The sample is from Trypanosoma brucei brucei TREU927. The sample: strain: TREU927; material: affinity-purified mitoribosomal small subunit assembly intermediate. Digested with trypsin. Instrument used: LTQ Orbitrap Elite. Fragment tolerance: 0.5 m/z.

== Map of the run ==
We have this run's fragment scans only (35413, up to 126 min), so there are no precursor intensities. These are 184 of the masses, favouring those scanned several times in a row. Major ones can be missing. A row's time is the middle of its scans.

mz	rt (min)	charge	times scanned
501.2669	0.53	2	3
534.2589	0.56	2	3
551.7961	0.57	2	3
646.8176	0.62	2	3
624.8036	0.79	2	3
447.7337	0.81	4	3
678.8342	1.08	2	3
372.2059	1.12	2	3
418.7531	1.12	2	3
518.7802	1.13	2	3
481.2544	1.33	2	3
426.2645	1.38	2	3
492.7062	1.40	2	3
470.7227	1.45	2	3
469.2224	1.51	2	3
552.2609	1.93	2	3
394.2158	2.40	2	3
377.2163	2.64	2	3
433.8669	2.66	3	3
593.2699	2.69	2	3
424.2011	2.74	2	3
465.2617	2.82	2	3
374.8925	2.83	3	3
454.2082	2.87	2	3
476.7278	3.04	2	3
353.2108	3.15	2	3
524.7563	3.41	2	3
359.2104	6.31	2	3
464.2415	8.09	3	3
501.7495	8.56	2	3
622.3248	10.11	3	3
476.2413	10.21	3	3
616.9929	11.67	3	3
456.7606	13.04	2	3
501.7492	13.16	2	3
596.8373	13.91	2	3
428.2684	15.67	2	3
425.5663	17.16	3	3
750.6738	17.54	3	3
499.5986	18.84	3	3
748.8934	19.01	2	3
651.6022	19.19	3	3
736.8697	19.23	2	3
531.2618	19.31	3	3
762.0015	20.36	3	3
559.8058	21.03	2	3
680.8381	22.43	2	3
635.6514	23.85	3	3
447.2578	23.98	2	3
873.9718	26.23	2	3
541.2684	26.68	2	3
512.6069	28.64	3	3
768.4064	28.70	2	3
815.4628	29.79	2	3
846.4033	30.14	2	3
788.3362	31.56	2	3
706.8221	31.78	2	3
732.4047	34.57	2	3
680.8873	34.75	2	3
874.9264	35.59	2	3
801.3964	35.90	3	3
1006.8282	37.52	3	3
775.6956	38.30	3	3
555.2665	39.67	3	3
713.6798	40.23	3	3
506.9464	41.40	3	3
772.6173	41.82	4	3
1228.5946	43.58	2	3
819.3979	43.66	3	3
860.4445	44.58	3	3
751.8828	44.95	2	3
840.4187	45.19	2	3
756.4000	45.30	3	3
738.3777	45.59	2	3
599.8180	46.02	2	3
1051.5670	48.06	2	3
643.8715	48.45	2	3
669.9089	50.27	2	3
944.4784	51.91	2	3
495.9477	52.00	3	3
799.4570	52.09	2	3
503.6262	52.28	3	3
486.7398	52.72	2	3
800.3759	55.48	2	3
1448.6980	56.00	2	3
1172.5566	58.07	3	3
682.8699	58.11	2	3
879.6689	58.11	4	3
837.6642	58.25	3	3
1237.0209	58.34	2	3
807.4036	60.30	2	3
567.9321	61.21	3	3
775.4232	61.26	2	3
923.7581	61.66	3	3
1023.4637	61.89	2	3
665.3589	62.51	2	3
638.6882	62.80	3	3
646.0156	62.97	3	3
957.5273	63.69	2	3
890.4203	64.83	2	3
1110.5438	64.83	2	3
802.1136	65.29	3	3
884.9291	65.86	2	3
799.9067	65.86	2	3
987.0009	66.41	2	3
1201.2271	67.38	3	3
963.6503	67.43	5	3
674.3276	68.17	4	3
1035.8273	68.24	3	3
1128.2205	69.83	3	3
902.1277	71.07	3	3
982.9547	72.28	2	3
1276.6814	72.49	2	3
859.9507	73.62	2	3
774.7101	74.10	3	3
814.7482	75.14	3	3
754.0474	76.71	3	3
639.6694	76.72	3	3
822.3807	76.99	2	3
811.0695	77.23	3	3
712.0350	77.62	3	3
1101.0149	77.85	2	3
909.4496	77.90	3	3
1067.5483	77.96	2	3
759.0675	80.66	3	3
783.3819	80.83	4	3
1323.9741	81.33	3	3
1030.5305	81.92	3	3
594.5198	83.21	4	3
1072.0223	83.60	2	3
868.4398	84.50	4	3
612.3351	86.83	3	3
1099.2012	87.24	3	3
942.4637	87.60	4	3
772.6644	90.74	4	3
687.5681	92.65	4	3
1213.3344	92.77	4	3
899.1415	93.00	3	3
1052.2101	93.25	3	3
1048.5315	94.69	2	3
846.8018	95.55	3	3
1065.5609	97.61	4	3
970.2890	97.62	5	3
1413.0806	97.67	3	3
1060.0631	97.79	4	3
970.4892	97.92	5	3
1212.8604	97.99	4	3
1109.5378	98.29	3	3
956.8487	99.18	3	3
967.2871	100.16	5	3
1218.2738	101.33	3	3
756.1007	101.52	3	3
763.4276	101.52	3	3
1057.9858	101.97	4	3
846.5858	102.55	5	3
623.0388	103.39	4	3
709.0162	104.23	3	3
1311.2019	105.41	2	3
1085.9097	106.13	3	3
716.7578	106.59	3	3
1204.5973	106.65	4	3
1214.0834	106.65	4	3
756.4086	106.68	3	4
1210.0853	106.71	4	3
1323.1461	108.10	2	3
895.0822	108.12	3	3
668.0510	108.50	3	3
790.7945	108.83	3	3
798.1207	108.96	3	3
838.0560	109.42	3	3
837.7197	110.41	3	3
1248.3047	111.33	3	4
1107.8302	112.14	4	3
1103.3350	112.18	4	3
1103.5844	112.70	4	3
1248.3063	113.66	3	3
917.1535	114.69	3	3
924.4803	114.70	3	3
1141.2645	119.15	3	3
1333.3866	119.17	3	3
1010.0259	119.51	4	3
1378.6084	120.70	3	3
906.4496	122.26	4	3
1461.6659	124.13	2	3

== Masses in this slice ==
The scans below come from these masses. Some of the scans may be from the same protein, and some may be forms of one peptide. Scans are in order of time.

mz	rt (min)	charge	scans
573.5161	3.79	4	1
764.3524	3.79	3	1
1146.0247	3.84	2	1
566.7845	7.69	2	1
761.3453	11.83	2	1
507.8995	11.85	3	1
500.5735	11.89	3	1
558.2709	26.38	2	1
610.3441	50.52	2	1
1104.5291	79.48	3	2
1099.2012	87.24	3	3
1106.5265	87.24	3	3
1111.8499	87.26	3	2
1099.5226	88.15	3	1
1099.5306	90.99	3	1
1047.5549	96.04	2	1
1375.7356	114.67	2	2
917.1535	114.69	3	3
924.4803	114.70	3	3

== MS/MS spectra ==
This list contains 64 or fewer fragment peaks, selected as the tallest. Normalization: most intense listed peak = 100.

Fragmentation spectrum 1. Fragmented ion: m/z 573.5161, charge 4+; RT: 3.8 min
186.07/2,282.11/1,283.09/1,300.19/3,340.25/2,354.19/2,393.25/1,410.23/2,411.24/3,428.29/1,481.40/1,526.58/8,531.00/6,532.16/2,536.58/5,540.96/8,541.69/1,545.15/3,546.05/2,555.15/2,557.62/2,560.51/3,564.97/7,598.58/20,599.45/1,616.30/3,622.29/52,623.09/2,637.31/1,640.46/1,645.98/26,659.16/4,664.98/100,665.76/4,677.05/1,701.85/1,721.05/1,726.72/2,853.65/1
Candidate: GGGQGAASPQQHQQHGQQGGYGR
Match probability: 90%
Could also be: none found
Fragment ions:
  664.98 y19+++
  622.29 y17+++
  645.98 y18+++
  598.58 y16+++
  411.24 b6-NH3
  300.19 b4
  410.23 b6-H2O

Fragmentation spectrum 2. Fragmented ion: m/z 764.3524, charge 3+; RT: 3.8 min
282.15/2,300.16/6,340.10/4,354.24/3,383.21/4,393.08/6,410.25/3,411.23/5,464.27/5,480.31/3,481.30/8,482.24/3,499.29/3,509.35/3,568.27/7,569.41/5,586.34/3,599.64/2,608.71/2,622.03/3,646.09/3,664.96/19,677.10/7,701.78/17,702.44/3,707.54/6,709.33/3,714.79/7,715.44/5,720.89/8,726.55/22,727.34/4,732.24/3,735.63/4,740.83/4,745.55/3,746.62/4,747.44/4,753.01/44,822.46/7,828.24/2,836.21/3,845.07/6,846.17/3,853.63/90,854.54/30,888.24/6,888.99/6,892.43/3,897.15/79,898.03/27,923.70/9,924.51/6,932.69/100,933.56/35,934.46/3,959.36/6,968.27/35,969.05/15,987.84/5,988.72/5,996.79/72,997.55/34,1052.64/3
Candidate: GGGQGAASPQQHQQHGQQGGYGR
Match probability: 99%
Could also be: none found
Fragment ions:
  932.69 y17++
  853.63 y15++
  897.15 y16++
  996.79 y19++
  968.27 y18++
  726.55 b15-H2O++ or y21+++
  664.96 y19+++
  923.70 y17-H2O++
  481.30 b7-H2O
  822.46 y8
  568.27 b8-H2O
  300.16 b4
  740.83 y13++
  586.34 b8
  509.35 y5
  499.29 b7
  282.15 b4-H2O

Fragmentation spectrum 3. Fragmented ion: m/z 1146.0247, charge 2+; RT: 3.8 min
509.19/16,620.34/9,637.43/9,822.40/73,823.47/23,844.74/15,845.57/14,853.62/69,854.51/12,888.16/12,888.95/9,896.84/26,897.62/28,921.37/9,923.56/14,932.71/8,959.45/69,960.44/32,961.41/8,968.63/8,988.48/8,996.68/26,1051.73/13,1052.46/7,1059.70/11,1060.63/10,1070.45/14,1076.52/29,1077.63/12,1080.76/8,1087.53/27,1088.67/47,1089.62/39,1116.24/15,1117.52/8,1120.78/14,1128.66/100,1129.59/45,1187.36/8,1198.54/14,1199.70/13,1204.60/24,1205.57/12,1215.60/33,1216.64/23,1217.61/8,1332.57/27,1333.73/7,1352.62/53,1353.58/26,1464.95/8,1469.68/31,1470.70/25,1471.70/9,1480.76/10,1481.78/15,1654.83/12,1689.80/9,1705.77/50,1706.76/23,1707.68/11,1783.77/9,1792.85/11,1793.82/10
The same neutral mass as scan 2, at another charge and at about the same time. Recurring here: that scan's y5, y8, y15++, y16++, y17++ and y19++.
Candidate: GGGQGAASPQQHQQHGQQGGYGR
Match probability: 99%
Could also be: none found
Fragment ions:
  822.40 y8
  959.45 y9
  853.62 y15++
  1352.62 y12
  1705.77 y15
  1215.60 y11
  960.44 y9 isotope
  1469.68 b15
  1076.52 b12
  1332.57 b14
  1087.53 y10
  996.68 y19++
  896.84 y16++
  1353.58 y12 isotope
  1470.70 b15 isotope
  1204.60 b13
  823.47 y8 isotope
  1706.76 y15 isotope
  1216.64 y11 isotope
  509.19 y5
  1198.54 y11-NH3
  923.56 y17-H2O++
  1070.45 y10-NH3
  1199.70 y11-NH3 isotope
  1205.57 b13 isotope
  1654.83 b17
  1077.63 b12 isotope
  1792.85 y16
  1480.76 y13
  1793.82 y16 isotope
  921.37 b11-H2O
  637.43 y6
  620.34 y6-NH3
  932.71 y17++
  1117.52 y22++
  1333.73 b14 isotope

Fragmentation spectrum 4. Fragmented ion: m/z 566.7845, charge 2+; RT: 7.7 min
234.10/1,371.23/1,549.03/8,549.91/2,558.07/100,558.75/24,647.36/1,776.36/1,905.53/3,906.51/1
Candidate: QVEEYLHSK
Match probability: 99%
Could also be: none found
Fragment ions:
  558.07 precursor-H2O++
  558.75 precursor-NH3++
  905.53 y7
  906.51 y7 isotope
  234.10 y2
  647.36 y5
  371.23 y3
  776.36 y6

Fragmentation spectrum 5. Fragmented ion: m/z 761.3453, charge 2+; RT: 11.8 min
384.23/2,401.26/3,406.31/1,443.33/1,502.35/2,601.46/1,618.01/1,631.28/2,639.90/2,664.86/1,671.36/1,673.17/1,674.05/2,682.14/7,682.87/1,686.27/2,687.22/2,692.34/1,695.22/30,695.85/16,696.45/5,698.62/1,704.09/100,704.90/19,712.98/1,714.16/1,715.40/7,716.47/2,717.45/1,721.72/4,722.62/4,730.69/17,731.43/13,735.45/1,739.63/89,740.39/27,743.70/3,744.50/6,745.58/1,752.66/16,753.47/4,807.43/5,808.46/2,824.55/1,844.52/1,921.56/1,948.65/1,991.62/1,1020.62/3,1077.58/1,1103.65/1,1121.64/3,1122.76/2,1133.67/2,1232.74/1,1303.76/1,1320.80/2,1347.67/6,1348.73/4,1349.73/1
Candidate: no confident match

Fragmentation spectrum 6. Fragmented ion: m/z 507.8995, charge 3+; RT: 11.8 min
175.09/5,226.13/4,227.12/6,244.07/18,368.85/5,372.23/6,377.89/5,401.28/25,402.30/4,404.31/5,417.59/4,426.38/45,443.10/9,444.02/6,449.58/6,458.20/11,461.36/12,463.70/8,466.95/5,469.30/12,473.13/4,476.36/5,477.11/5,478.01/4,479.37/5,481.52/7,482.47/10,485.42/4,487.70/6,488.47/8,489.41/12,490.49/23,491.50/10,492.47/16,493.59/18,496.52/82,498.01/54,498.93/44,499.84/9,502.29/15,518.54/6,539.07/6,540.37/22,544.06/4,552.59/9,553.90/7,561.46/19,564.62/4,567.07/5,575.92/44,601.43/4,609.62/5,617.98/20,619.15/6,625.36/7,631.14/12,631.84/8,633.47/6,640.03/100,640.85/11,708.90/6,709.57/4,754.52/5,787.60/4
Candidate: DQQAAAAENVTPER, carrying a sodium ion in place of a proton (+21.982 Da) at an undetermined site
Match probability: 90%
Could also be: none found
Fragment ions:
  640.03 y12++
  575.92 y11++
  401.28 y3
  540.37 y10++
  561.46 b11++
  244.07 b2
  502.29 y4
  461.36 b9++
  469.30 y8++
  443.10 b4
  372.23 b3
  175.09 y1
  226.13 b2-H2O
  601.43 y5
  402.30 y3 isotope

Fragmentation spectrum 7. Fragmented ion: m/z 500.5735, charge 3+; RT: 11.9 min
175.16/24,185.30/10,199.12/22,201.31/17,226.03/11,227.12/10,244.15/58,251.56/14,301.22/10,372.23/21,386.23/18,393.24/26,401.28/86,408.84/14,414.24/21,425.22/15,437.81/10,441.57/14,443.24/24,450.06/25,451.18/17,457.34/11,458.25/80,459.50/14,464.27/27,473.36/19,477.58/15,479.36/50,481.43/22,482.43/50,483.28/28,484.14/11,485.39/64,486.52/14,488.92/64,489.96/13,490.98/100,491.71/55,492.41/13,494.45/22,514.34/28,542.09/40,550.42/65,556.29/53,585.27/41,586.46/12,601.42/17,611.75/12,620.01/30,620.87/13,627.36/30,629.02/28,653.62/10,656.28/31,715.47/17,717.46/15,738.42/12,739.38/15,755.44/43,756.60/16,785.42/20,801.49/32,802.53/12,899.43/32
Against scan 6, this peptide measures about 21.98 Da lighter. Recurring here: scan 6's b2, b3, b4, y1, y3 and y5. Shifted by that mass, divided by the ion's charge: scan 6's b11++ to 550.42, y8++ to 458.25, y12++ to 629.02.
Candidate: DQQAAAAENVTPER
Match probability: 99%
Could also be: none found
Fragment ions:
  490.98 b10-H2O++
  401.28 y3
  458.25 y8++
  550.42 b11++
  244.15 b2
  585.27 b6
  899.43 b9
  656.28 b7
  514.34 b5
  629.02 y12++
  393.24 b8++
  443.24 b4
  175.16 y1
  372.23 b3
  785.42 b8
  601.42 y5
  201.31 y3++
  715.47 y6
  425.22 b4-H2O
  586.46 b6 isotope
  301.22 y5++

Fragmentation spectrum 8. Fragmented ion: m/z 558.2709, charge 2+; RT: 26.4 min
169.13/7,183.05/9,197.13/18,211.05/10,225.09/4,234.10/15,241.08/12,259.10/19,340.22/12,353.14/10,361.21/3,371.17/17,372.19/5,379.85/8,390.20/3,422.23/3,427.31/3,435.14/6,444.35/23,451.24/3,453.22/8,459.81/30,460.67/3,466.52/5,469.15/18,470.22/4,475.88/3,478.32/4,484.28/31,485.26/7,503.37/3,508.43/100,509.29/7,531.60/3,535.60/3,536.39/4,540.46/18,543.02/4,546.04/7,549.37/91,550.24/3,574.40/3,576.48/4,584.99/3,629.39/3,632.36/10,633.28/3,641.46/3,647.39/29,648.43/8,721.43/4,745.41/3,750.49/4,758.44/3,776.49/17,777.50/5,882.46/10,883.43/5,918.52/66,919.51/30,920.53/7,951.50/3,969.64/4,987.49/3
Compared with scan 4, the neutral mass is about 17.03 Da lighter. Shared peaks include scan 4's y2, y3, y5 and y6.
Candidate: [Gln->pyro-Glu]-QVEEYLHSK
Match probability: 99%
Could also be: none found
Fragment ions:
  549.37 precursor-H2O++
  484.28 y4
  647.39 y5
  444.35 y7-H2O++
  469.15 b4
  776.49 y6
  371.17 y3
  234.10 y2
  340.22 b3
  211.05 b2
  882.46 b7
  353.14 y3-H2O
  632.36 b5
  183.05 a2
  648.43 y5 isotope
  379.85 y6-H2O++
  485.26 y4 isotope
  883.43 b7 isotope
  777.50 y6 isotope
  372.19 y3 isotope
  470.22 b4 isotope
  969.64 b8
  451.24 b4-H2O
  758.44 y6-H2O
  745.41 b6
  951.50 b8-H2O
  629.39 y5-H2O
  987.49 y8-NH3
  633.28 b5 isotope

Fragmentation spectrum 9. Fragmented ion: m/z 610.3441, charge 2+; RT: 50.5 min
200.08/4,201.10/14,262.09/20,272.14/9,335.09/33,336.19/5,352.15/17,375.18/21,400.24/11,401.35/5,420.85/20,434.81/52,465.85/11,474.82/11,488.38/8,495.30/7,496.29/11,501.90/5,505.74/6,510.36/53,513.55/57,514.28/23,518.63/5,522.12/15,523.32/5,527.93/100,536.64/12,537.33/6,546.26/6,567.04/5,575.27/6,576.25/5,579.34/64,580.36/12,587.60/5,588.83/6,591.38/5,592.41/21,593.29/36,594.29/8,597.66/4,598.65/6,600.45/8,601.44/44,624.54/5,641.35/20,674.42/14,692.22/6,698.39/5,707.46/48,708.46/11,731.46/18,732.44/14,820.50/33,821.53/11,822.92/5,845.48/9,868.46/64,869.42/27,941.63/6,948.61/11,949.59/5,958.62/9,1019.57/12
Candidate: SLAQLQGFLSR
Match probability: 99%
Could also be: none found
Fragment ions:
  579.34 y5
  510.36 y9++
  707.46 y6
  601.44 precursor-H2O++
  820.50 y7
  375.18 y3
  262.09 y2
  641.35 b6
  201.10 b2
  1019.57 y9
  580.36 y5 isotope
  948.61 y8
  474.82 y8++
  496.29 b5-NH3
  400.24 b4
  821.53 y7 isotope
  708.46 y6 isotope
  272.14 b3
  958.62 b9
  845.48 b8
  495.30 b5-H2O
  941.63 b9-NH3
  698.39 b7
  567.04 y10++
  949.59 y8 isotope

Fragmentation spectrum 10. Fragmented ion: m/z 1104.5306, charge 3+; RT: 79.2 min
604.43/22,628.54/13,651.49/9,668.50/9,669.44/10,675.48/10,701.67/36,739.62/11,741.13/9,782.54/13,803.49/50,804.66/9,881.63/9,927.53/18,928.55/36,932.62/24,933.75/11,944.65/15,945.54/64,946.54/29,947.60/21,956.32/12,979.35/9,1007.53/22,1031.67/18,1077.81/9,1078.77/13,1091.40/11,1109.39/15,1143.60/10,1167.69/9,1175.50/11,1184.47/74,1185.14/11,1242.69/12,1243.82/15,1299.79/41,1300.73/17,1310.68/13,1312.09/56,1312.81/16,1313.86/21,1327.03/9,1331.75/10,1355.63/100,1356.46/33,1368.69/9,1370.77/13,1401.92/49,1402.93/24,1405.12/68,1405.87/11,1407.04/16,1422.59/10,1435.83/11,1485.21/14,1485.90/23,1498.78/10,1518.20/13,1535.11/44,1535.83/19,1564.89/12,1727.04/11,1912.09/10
Candidate: WNQASVMQPETLLDLSQAGFYEGAANM[Oxidation]VPK
Match probability: 90%
Could also be: none found
Fragment ions:
  1184.47 y22++
  945.54 b8
  803.49 y8
  1535.11 b28++
  1299.79 y12
  928.55 b8-NH3
  946.54 b8 isotope
  932.62 y9
  604.43 y5
  1313.86 y24++
  927.53 b8-H2O
  1300.73 y12 isotope
  1407.04 y26++
  1109.39 b20++
  1485.21 b27++
  1370.77 y13
  1242.69 y11
  933.75 y9 isotope
  1727.04 b15
  1498.78 y14
  1143.60 a10
  675.48 y6
  669.44 b6-NH3
  668.50 b6-H2O
  1368.69 b12-NH3
  804.66 y8 isotope

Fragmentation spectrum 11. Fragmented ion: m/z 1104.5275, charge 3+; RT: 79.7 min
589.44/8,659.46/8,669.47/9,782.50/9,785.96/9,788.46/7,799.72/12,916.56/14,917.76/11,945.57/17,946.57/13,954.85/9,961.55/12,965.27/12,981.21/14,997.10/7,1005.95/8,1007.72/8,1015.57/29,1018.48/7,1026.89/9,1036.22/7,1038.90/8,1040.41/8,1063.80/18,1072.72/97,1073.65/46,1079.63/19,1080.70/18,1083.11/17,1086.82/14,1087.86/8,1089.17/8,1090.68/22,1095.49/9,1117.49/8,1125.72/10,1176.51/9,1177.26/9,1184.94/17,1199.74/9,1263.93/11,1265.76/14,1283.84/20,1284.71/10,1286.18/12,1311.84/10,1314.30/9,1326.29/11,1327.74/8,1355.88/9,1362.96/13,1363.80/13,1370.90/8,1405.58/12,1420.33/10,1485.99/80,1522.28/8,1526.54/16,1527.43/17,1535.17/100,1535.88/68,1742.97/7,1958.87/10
Candidate: WNQASVM[Oxidation]QPETLLDLSQAGFYEGAANMVPK
Match probability: 60%
Could also be: none found
Fragment ions:
  1535.17 b28++
  1283.84 y12
  1079.63 y10
  916.56 y9
  1265.76 y12-H2O
  1362.96 b25++
  961.55 b8
  1284.71 y12 isotope
  669.47 b6-NH3
  1176.51 y22++
  1117.49 b20++
  1040.41 b9-H2O
  659.46 y6
  1742.97 b15

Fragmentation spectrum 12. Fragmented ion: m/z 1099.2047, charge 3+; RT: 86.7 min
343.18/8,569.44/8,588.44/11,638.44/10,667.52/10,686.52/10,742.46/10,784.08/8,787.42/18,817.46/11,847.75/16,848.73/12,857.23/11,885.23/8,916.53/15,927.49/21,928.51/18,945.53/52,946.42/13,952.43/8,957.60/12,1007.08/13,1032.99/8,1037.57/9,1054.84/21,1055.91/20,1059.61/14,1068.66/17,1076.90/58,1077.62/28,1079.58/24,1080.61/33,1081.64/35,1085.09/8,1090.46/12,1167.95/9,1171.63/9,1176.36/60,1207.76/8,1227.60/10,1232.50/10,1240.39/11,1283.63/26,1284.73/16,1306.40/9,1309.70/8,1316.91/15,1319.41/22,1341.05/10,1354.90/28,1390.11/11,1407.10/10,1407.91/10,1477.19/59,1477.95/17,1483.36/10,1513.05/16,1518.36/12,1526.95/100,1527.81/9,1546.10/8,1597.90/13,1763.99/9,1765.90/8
Compared with scan 10, the neutral mass is about 15.98 Da lighter. The peaks in common include that scan's b8. Moved by the same mass, divided by the ion's charge: that scan's b27++ to 1477.19, b28++ to 1526.95, y5 to 588.44, y8 to 787.42, y9 to 916.53.
Candidate: WNQASVMQPETLLDLSQAGFYEGAANMVPK
Match probability: 90%
Could also be: none found
Fragment ions:
  1526.95 b28++
  1176.36 y22++
  1477.19 b27++
  945.53 b8
  1354.90 b25++
  1283.63 y12
  1079.58 y10
  1319.41 b24++
  927.49 b8-H2O
  787.42 y8
  1284.73 y12 isotope
  916.53 y9
  946.42 b8 isotope
  1007.08 b18++
  588.44 y5
  817.46 b7
  1240.39 y23++
  686.52 b6
  1171.63 b10
  343.18 y3
  569.44 b5-H2O

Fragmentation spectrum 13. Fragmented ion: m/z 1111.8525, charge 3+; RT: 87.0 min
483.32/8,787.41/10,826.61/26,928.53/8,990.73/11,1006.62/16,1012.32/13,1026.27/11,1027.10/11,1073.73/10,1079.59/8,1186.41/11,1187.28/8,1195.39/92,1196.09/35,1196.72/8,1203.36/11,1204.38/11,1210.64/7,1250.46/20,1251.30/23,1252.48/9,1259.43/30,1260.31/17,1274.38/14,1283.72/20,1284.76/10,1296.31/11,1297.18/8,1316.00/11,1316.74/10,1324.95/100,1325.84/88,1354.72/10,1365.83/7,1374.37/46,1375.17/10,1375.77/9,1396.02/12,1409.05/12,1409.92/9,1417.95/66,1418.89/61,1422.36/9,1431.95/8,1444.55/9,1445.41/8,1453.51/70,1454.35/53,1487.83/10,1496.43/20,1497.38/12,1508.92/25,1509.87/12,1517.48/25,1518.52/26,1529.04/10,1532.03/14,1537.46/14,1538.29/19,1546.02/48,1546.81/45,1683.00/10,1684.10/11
Candidate: WNQASVMQPETLLDLSQAGFYEGAANMVPK with a potassium ion in place of a proton (+37.956 Da) (unlocalised)
Match probability: 40%
Could also be: none found
Fragment ions:
  1324.95 y24++
  1195.39 y22++
  1453.51 y27++
  1417.95 y26++
  1546.02 b28++
  1374.37 y25++
  1259.43 y23++
  1517.48 y28++
  1283.72 y12
  1496.43 b27++
  1274.38 b22++
  1026.27 b18++
  1684.10 y16 isotope
  990.73 b17++
  787.41 y8
  1683.00 y16
  1354.72 y13
  1284.76 y12 isotope
  928.53 b8-NH3
  1079.59 y10

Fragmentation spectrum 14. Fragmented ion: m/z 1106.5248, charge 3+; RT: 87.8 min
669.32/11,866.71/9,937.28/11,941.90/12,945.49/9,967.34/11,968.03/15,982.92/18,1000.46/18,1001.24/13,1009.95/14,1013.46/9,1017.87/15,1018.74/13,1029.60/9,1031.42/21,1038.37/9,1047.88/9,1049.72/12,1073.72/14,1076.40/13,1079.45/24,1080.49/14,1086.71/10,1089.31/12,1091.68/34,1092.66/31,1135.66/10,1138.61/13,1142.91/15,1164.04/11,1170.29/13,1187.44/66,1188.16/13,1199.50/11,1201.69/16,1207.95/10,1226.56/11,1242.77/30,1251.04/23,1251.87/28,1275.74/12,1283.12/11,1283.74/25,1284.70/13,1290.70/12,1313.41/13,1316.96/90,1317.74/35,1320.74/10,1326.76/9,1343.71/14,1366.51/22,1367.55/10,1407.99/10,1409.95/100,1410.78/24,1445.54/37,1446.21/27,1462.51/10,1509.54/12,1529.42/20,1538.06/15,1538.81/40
Candidate: WNQASVMQPETLLDLSQAGFYEGAANMVPK and a sodium ion in place of a proton (+21.982 Da), position not fixed by the fragments
Match probability: 40%
Could also be: none found
Fragment ions:
  1409.95 y26++
  1316.96 y24++
  1187.44 y22++
  1445.54 y27++
  1283.74 y12
  1079.45 y10
  1251.04 y23++
  1366.51 y25++
  1201.69 b21++
  1080.49 y10 isotope
  1138.61 y21++
  1284.70 y12 isotope
  1509.54 y28++
  1226.56 y11
  669.32 b6-NH3
  967.34 y18++
  945.49 b8

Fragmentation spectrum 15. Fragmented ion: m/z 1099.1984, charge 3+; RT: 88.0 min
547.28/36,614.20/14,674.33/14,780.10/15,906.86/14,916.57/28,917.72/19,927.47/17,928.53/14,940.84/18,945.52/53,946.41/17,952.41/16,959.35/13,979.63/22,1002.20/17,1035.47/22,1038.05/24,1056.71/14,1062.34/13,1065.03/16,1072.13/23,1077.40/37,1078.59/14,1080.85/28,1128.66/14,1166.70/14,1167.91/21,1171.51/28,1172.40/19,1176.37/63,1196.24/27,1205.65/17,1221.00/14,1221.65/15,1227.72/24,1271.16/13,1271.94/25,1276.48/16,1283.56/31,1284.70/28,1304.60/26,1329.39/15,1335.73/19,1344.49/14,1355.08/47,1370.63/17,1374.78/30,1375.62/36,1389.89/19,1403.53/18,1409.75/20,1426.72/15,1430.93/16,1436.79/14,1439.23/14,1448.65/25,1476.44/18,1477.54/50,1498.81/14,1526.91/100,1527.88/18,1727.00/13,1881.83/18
The same precursor as scan 12. The peaks in common include that scan's b8, b10, b27++, b28++, y9, y12 and y22++.
Candidate: WNQASVMQPETLLDLSQAGFYEGAANMVPK
Match probability: 90%
Could also be: none found
Fragment ions:
  1526.91 b28++
  1176.37 y22++
  945.52 b8
  1477.54 b27++
  1355.08 b25++ or y25++
  1283.56 y12
  916.57 y9
  1171.51 b10
  1284.70 y12 isotope
  1035.47 b19++
  1172.40 b10 isotope
  917.72 y9 isotope
  1389.89 y26-H2O++
  927.47 b8-H2O
  946.41 b8 isotope
  1498.81 b13
  1727.00 b15

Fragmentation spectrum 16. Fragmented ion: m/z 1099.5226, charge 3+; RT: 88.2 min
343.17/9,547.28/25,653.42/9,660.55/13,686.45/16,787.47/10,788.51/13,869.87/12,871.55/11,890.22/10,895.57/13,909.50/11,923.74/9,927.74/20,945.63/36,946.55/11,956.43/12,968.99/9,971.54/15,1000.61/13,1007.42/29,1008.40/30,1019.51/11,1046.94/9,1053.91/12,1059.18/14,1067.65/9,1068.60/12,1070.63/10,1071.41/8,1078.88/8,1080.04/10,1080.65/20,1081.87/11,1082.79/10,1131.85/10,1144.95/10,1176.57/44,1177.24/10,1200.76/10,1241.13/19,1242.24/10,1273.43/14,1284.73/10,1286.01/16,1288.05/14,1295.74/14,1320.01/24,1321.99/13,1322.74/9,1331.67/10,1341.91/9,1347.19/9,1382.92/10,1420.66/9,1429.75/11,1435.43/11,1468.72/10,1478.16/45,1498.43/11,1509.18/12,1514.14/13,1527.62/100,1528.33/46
Against scan 12, this peptide measures about 0.95 Da heavier. The peaks in common include that scan's b6, b8, b18++ and y22++.
Candidate: WNQASVMQPETLLDLSQAGFYEGAAN[Deamidated]MVPK
Match probability: 80%
Could also be: none found
Fragment ions:
  1527.62 b28++
  1478.16 b27++
  1176.57 y22++
  945.63 b8
  1007.42 b18++
  1080.65 y10
  686.45 b6
  971.54 b17++
  788.51 y8
  660.55 y6
  956.43 y18++
  946.55 b8 isotope
  1284.73 y12

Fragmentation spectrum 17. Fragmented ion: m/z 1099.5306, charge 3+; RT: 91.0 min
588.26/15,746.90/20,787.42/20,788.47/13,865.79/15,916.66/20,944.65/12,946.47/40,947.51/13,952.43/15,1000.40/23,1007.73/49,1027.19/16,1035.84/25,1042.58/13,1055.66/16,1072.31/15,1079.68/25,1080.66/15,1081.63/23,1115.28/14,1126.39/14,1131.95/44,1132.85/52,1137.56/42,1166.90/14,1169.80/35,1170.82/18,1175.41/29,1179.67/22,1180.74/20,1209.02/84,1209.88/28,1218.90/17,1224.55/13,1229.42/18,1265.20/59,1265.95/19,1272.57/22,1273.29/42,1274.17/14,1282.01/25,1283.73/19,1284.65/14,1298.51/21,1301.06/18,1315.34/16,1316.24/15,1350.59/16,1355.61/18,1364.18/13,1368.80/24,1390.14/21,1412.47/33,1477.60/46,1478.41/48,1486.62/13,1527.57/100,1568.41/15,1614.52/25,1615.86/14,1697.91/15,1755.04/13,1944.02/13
Candidate: WN[Deamidated]QASVMQPETLLDLSQAGFYEGAANMVPK
Match probability: 40%
Could also be: WNQASVMQ[Deamidated]PETLLDLSQAGFYEGAANMVPK, probability 25%; WNQ[Deamidated]ASVMQPETLLDLSQAGFYEGAANMVPK, probability 10%
The peaks do not settle the modification site.
Fragment ions under the best match:
  1527.57 b28++
  1007.73 b18++
  1477.60 b27++
  1273.29 b11
  946.47 b8
  1412.47 b26++
  1035.84 b19++
  1079.68 y10
  1614.52 b14
  787.42 y8
  1283.73 y12
  1355.61 y25++ or b25++
  1027.19 b19-H2O++
  588.26 y5 or b5
  1080.66 y10 isotope
  1274.17 b11 isotope
  1284.65 y12 isotope
  788.47 y8 isotope
  947.51 b8 isotope

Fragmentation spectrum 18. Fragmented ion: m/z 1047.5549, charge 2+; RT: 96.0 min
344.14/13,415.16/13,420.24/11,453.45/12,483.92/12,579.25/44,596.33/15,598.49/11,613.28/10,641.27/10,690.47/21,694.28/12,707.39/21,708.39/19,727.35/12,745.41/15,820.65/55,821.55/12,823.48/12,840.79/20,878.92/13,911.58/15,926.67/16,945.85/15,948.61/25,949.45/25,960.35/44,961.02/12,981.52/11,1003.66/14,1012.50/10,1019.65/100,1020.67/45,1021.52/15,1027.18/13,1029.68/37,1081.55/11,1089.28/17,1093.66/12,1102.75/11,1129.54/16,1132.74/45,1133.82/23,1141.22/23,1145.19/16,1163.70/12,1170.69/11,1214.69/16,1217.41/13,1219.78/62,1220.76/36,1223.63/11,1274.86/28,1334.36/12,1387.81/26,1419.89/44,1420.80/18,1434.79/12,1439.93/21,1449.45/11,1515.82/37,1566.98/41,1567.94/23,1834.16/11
Against scan 9, the neutral mass is about 874.42 Da heavier. The peaks in common include that scan's y5, y6, y7, y8 and y9. Shifted by that mass: scan 9's b4 to 1274.86 (b12 here), b6 to 1515.82 (b14 here).
Candidate: NEGNLFSLSLAQLQGFLSR
Match probability: 99%
Could also be: none found
Fragment ions:
  1019.65 y9
  1219.78 y11
  820.65 y7
  1020.67 y9 isotope
  1132.74 y10
  579.25 y5
  1419.89 y13
  1566.98 y14
  1515.82 b14
  1220.76 y11 isotope
  1274.86 b12
  1387.81 b13
  948.61 y8
  1133.82 y10 isotope
  1567.94 y14 isotope
  707.39 y6
  690.47 y6-NH3
  840.79 y15++
  1420.80 y13 isotope
  1129.54 b11-NH3
  745.41 b7-NH3
  415.16 b4
  821.55 y7 isotope

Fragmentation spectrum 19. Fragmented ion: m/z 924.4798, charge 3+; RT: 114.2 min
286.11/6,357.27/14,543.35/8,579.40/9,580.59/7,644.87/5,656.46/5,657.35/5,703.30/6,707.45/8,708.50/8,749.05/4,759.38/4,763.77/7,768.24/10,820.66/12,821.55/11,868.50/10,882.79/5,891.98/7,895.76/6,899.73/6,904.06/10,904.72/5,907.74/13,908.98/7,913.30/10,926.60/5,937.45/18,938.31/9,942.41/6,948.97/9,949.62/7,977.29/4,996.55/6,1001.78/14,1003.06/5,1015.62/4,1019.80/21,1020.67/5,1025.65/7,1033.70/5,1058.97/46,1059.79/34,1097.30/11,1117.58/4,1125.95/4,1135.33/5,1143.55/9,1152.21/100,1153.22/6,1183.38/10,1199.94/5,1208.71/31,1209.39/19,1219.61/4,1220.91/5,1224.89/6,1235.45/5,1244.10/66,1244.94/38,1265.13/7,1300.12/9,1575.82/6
Candidate: no peptide assigned

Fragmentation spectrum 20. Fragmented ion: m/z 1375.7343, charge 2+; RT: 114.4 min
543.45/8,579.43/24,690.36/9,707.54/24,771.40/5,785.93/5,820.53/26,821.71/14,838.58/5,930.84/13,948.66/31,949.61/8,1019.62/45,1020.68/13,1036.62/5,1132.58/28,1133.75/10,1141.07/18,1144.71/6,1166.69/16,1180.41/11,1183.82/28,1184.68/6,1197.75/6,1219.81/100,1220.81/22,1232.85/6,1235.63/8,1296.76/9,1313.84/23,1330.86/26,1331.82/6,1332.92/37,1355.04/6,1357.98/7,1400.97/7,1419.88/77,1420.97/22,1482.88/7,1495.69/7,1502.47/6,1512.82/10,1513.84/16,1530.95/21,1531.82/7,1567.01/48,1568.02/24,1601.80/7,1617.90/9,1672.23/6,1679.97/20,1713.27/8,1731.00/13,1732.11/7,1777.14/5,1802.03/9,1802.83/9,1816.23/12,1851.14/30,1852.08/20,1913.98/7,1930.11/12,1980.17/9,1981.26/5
Candidate: VWALWNEGNLFSLSLAQLQGFLSR with an M+1 precursor
Match probability: 95%
Could also be: none found
Fragment ions:
  1219.81 y11
  1419.88 y13
  1567.01 y14
  1019.62 y9
  1332.92 y12
  948.66 y8
  1851.14 y17
  1183.82 b10
  820.53 y7
  1330.86 b11
  707.54 y6
  579.43 y5
  1568.02 y14 isotope
  1313.84 b11-NH3
  1220.81 y11 isotope
  1420.97 y13 isotope
  1530.95 b13
  1679.97 y15
  1852.08 y17 isotope
  1166.69 b10-NH3
  1513.84 b13-NH3
  821.71 y7 isotope
  1020.68 y9 isotope
  1731.00 b15
  1930.11 b17
  1512.82 b13-H2O
  1980.17 y18
  1617.90 b14
  1802.03 b16
  1802.83 b16 isotope
  949.61 y8 isotope
  1531.82 b13 isotope
  1732.11 b15 isotope
  1184.68 b10 isotope
  1232.85 y22++
  1331.82 b11 isotope
  1777.14 y16-NH3
  1981.26 y18 isotope

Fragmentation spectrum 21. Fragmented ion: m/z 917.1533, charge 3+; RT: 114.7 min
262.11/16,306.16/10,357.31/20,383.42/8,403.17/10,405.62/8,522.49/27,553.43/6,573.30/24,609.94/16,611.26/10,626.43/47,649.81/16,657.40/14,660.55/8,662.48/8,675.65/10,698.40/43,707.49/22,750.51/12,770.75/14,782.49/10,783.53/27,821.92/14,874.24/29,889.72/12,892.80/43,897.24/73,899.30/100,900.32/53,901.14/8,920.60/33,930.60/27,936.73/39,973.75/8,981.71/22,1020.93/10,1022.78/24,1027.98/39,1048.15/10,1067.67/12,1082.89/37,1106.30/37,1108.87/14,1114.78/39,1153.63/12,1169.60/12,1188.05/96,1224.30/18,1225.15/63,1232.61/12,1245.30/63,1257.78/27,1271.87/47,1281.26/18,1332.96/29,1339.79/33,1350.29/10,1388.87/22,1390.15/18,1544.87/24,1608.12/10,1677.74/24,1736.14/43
Candidate: VWALWNEGNLFSLSLAQLQGFLSR
Match probability: 75%
Could also be: none found
Fragment ions:
  1188.05 b21++
  892.80 b16-H2O++
  1114.78 b20++
  1332.96 y12
  522.49 y4
  930.60 y8-H2O
  707.49 y6
  981.71 y18-H2O++
  357.31 b3
  262.11 y2 or y4++
  770.75 b6
  1232.61 y22++

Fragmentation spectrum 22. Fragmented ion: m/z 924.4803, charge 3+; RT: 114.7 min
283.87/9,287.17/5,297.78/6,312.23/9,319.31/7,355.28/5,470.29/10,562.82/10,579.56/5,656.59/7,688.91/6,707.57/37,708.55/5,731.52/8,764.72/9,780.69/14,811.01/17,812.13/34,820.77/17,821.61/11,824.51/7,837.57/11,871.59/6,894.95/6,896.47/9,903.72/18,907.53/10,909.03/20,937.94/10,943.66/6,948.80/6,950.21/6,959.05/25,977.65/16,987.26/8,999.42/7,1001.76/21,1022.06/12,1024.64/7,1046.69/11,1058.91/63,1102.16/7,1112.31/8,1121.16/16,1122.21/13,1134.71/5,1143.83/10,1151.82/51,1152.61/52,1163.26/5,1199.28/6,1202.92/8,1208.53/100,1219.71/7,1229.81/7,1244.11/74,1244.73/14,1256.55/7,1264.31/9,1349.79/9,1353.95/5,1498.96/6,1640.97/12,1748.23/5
Candidate: VWALWNEGNLFSLSLAQLQGFLSR with a sodium ion in place of a proton (+21.982 Da); the site is not settled
Match probability: 40%
Could also be: none found
Fragment ions:
  1208.53 y21++
  1244.11 y22++
  1058.91 y19++
  1151.82 y20++
  707.57 y6
  1001.76 y18++ or y9-H2O
  903.72 b16-H2O++ or b7-H2O
  820.77 b14++ or y7
  470.29 b4
  1202.92 y11-NH3
  656.59 b5
  1219.71 y11
  948.80 y8
  579.56 y5
  708.55 y6 isotope

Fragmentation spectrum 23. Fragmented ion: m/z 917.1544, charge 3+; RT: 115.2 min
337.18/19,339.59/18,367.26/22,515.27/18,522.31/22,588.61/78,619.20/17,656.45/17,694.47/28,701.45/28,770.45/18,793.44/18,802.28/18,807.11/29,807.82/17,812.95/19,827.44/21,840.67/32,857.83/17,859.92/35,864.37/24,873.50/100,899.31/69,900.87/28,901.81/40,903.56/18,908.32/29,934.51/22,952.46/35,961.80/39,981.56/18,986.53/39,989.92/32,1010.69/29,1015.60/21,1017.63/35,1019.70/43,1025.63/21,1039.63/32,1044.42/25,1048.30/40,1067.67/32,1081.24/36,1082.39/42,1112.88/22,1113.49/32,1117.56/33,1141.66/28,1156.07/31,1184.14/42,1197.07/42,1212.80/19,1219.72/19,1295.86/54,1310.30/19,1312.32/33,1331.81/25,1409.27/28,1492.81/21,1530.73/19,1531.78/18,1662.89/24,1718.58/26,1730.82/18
Candidate: VWALWNEGNLFSLSLAQLQGFLSR
Match probability: 35%
Could also be: none found
Fragment ions:
  899.31 b7
  1019.70 y9
  1197.07 y21++
  901.81 b16++
  840.67 y15++
  1662.89 y15-NH3
  522.31 y4
  1219.72 y11
  1530.73 b13
  770.45 b6
  981.56 y18-H2O++
  1531.78 b13 isotope
  1730.82 b15
  656.45 b5

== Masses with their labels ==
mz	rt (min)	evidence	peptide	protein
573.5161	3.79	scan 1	GGGQGAASPQQHQQHGQQGGYGR	Tb07.22O10.680
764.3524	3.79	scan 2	GGGQGAASPQQHQQHGQQGGYGR	Tb07.22O10.680
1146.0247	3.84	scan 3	GGGQGAASPQQHQQHGQQGGYGR	Tb07.22O10.680
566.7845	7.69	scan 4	QVEEYLHSK	Tb07.22O10.680
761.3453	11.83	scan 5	no label	-
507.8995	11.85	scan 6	DQQAAAAENVTPER and a sodium ion in place of a proton (+21.982 Da), position not fixed by the fragments	Tb07.22O10.680
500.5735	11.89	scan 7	DQQAAAAENVTPER	Tb07.22O10.680
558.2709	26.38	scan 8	[Gln->pyro-Glu]-QVEEYLHSK	Tb07.22O10.680
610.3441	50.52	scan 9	SLAQLQGFLSR	Tb07.22O10.680
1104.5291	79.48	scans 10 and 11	WNQASVMQPETLLDLSQAGFYEGAANM[Oxidation]VPK	Tb07.22O10.680
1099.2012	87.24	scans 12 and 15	WNQASVMQPETLLDLSQAGFYEGAANMVPK	Tb07.22O10.680
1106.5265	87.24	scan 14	WNQASVMQPETLLDLSQAGFYEGAANMVPK with a sodium ion in place of a proton (+21.982 Da) (unlocalised) (only a guess)	Tb07.22O10.680, if the peptide is right
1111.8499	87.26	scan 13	WNQASVMQPETLLDLSQAGFYEGAANMVPK plus a potassium ion in place of a proton (+37.956 Da), site not determined (only a guess)	Tb07.22O10.680, if the peptide is right
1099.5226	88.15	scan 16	WNQASVMQPETLLDLSQAGFYEGAAN[Deamidated]MVPK (uncertain)	Tb07.22O10.680, if the peptide is right
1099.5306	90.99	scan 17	WN[Deamidated]QASVMQPETLLDLSQAGFYEGAANMVPK (only a guess)	Tb07.22O10.680, if the peptide is right
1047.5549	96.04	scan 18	NEGNLFSLSLAQLQGFLSR	Tb07.22O10.680
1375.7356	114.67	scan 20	VWALWNEGNLFSLSLAQLQGFLSR with an M+1 precursor	Tb07.22O10.680
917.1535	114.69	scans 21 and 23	VWALWNEGNLFSLSLAQLQGFLSR (uncertain)	Tb07.22O10.680, if the peptide is right
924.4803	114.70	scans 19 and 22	VWALWNEGNLFSLSLAQLQGFLSR and a sodium ion in place of a proton (+21.982 Da), position not fixed by the fragments (only a guess)	Tb07.22O10.680, if the peptide is right

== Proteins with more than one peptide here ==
- Scans 1, 2, 3, 4, 6, 7, 8, 9, 10, 12, 15, 18 and 20: 7 peptides of RESC1/2 CYTH-like domain-containing protein (Tb07.22O10.680, Q57XL7). These scans cover residues 35-72, 89-97 and 103-155 of its 473 residues. Scans 11, 13, 14, 16, 17, 21, 22 and 23 may belong here too.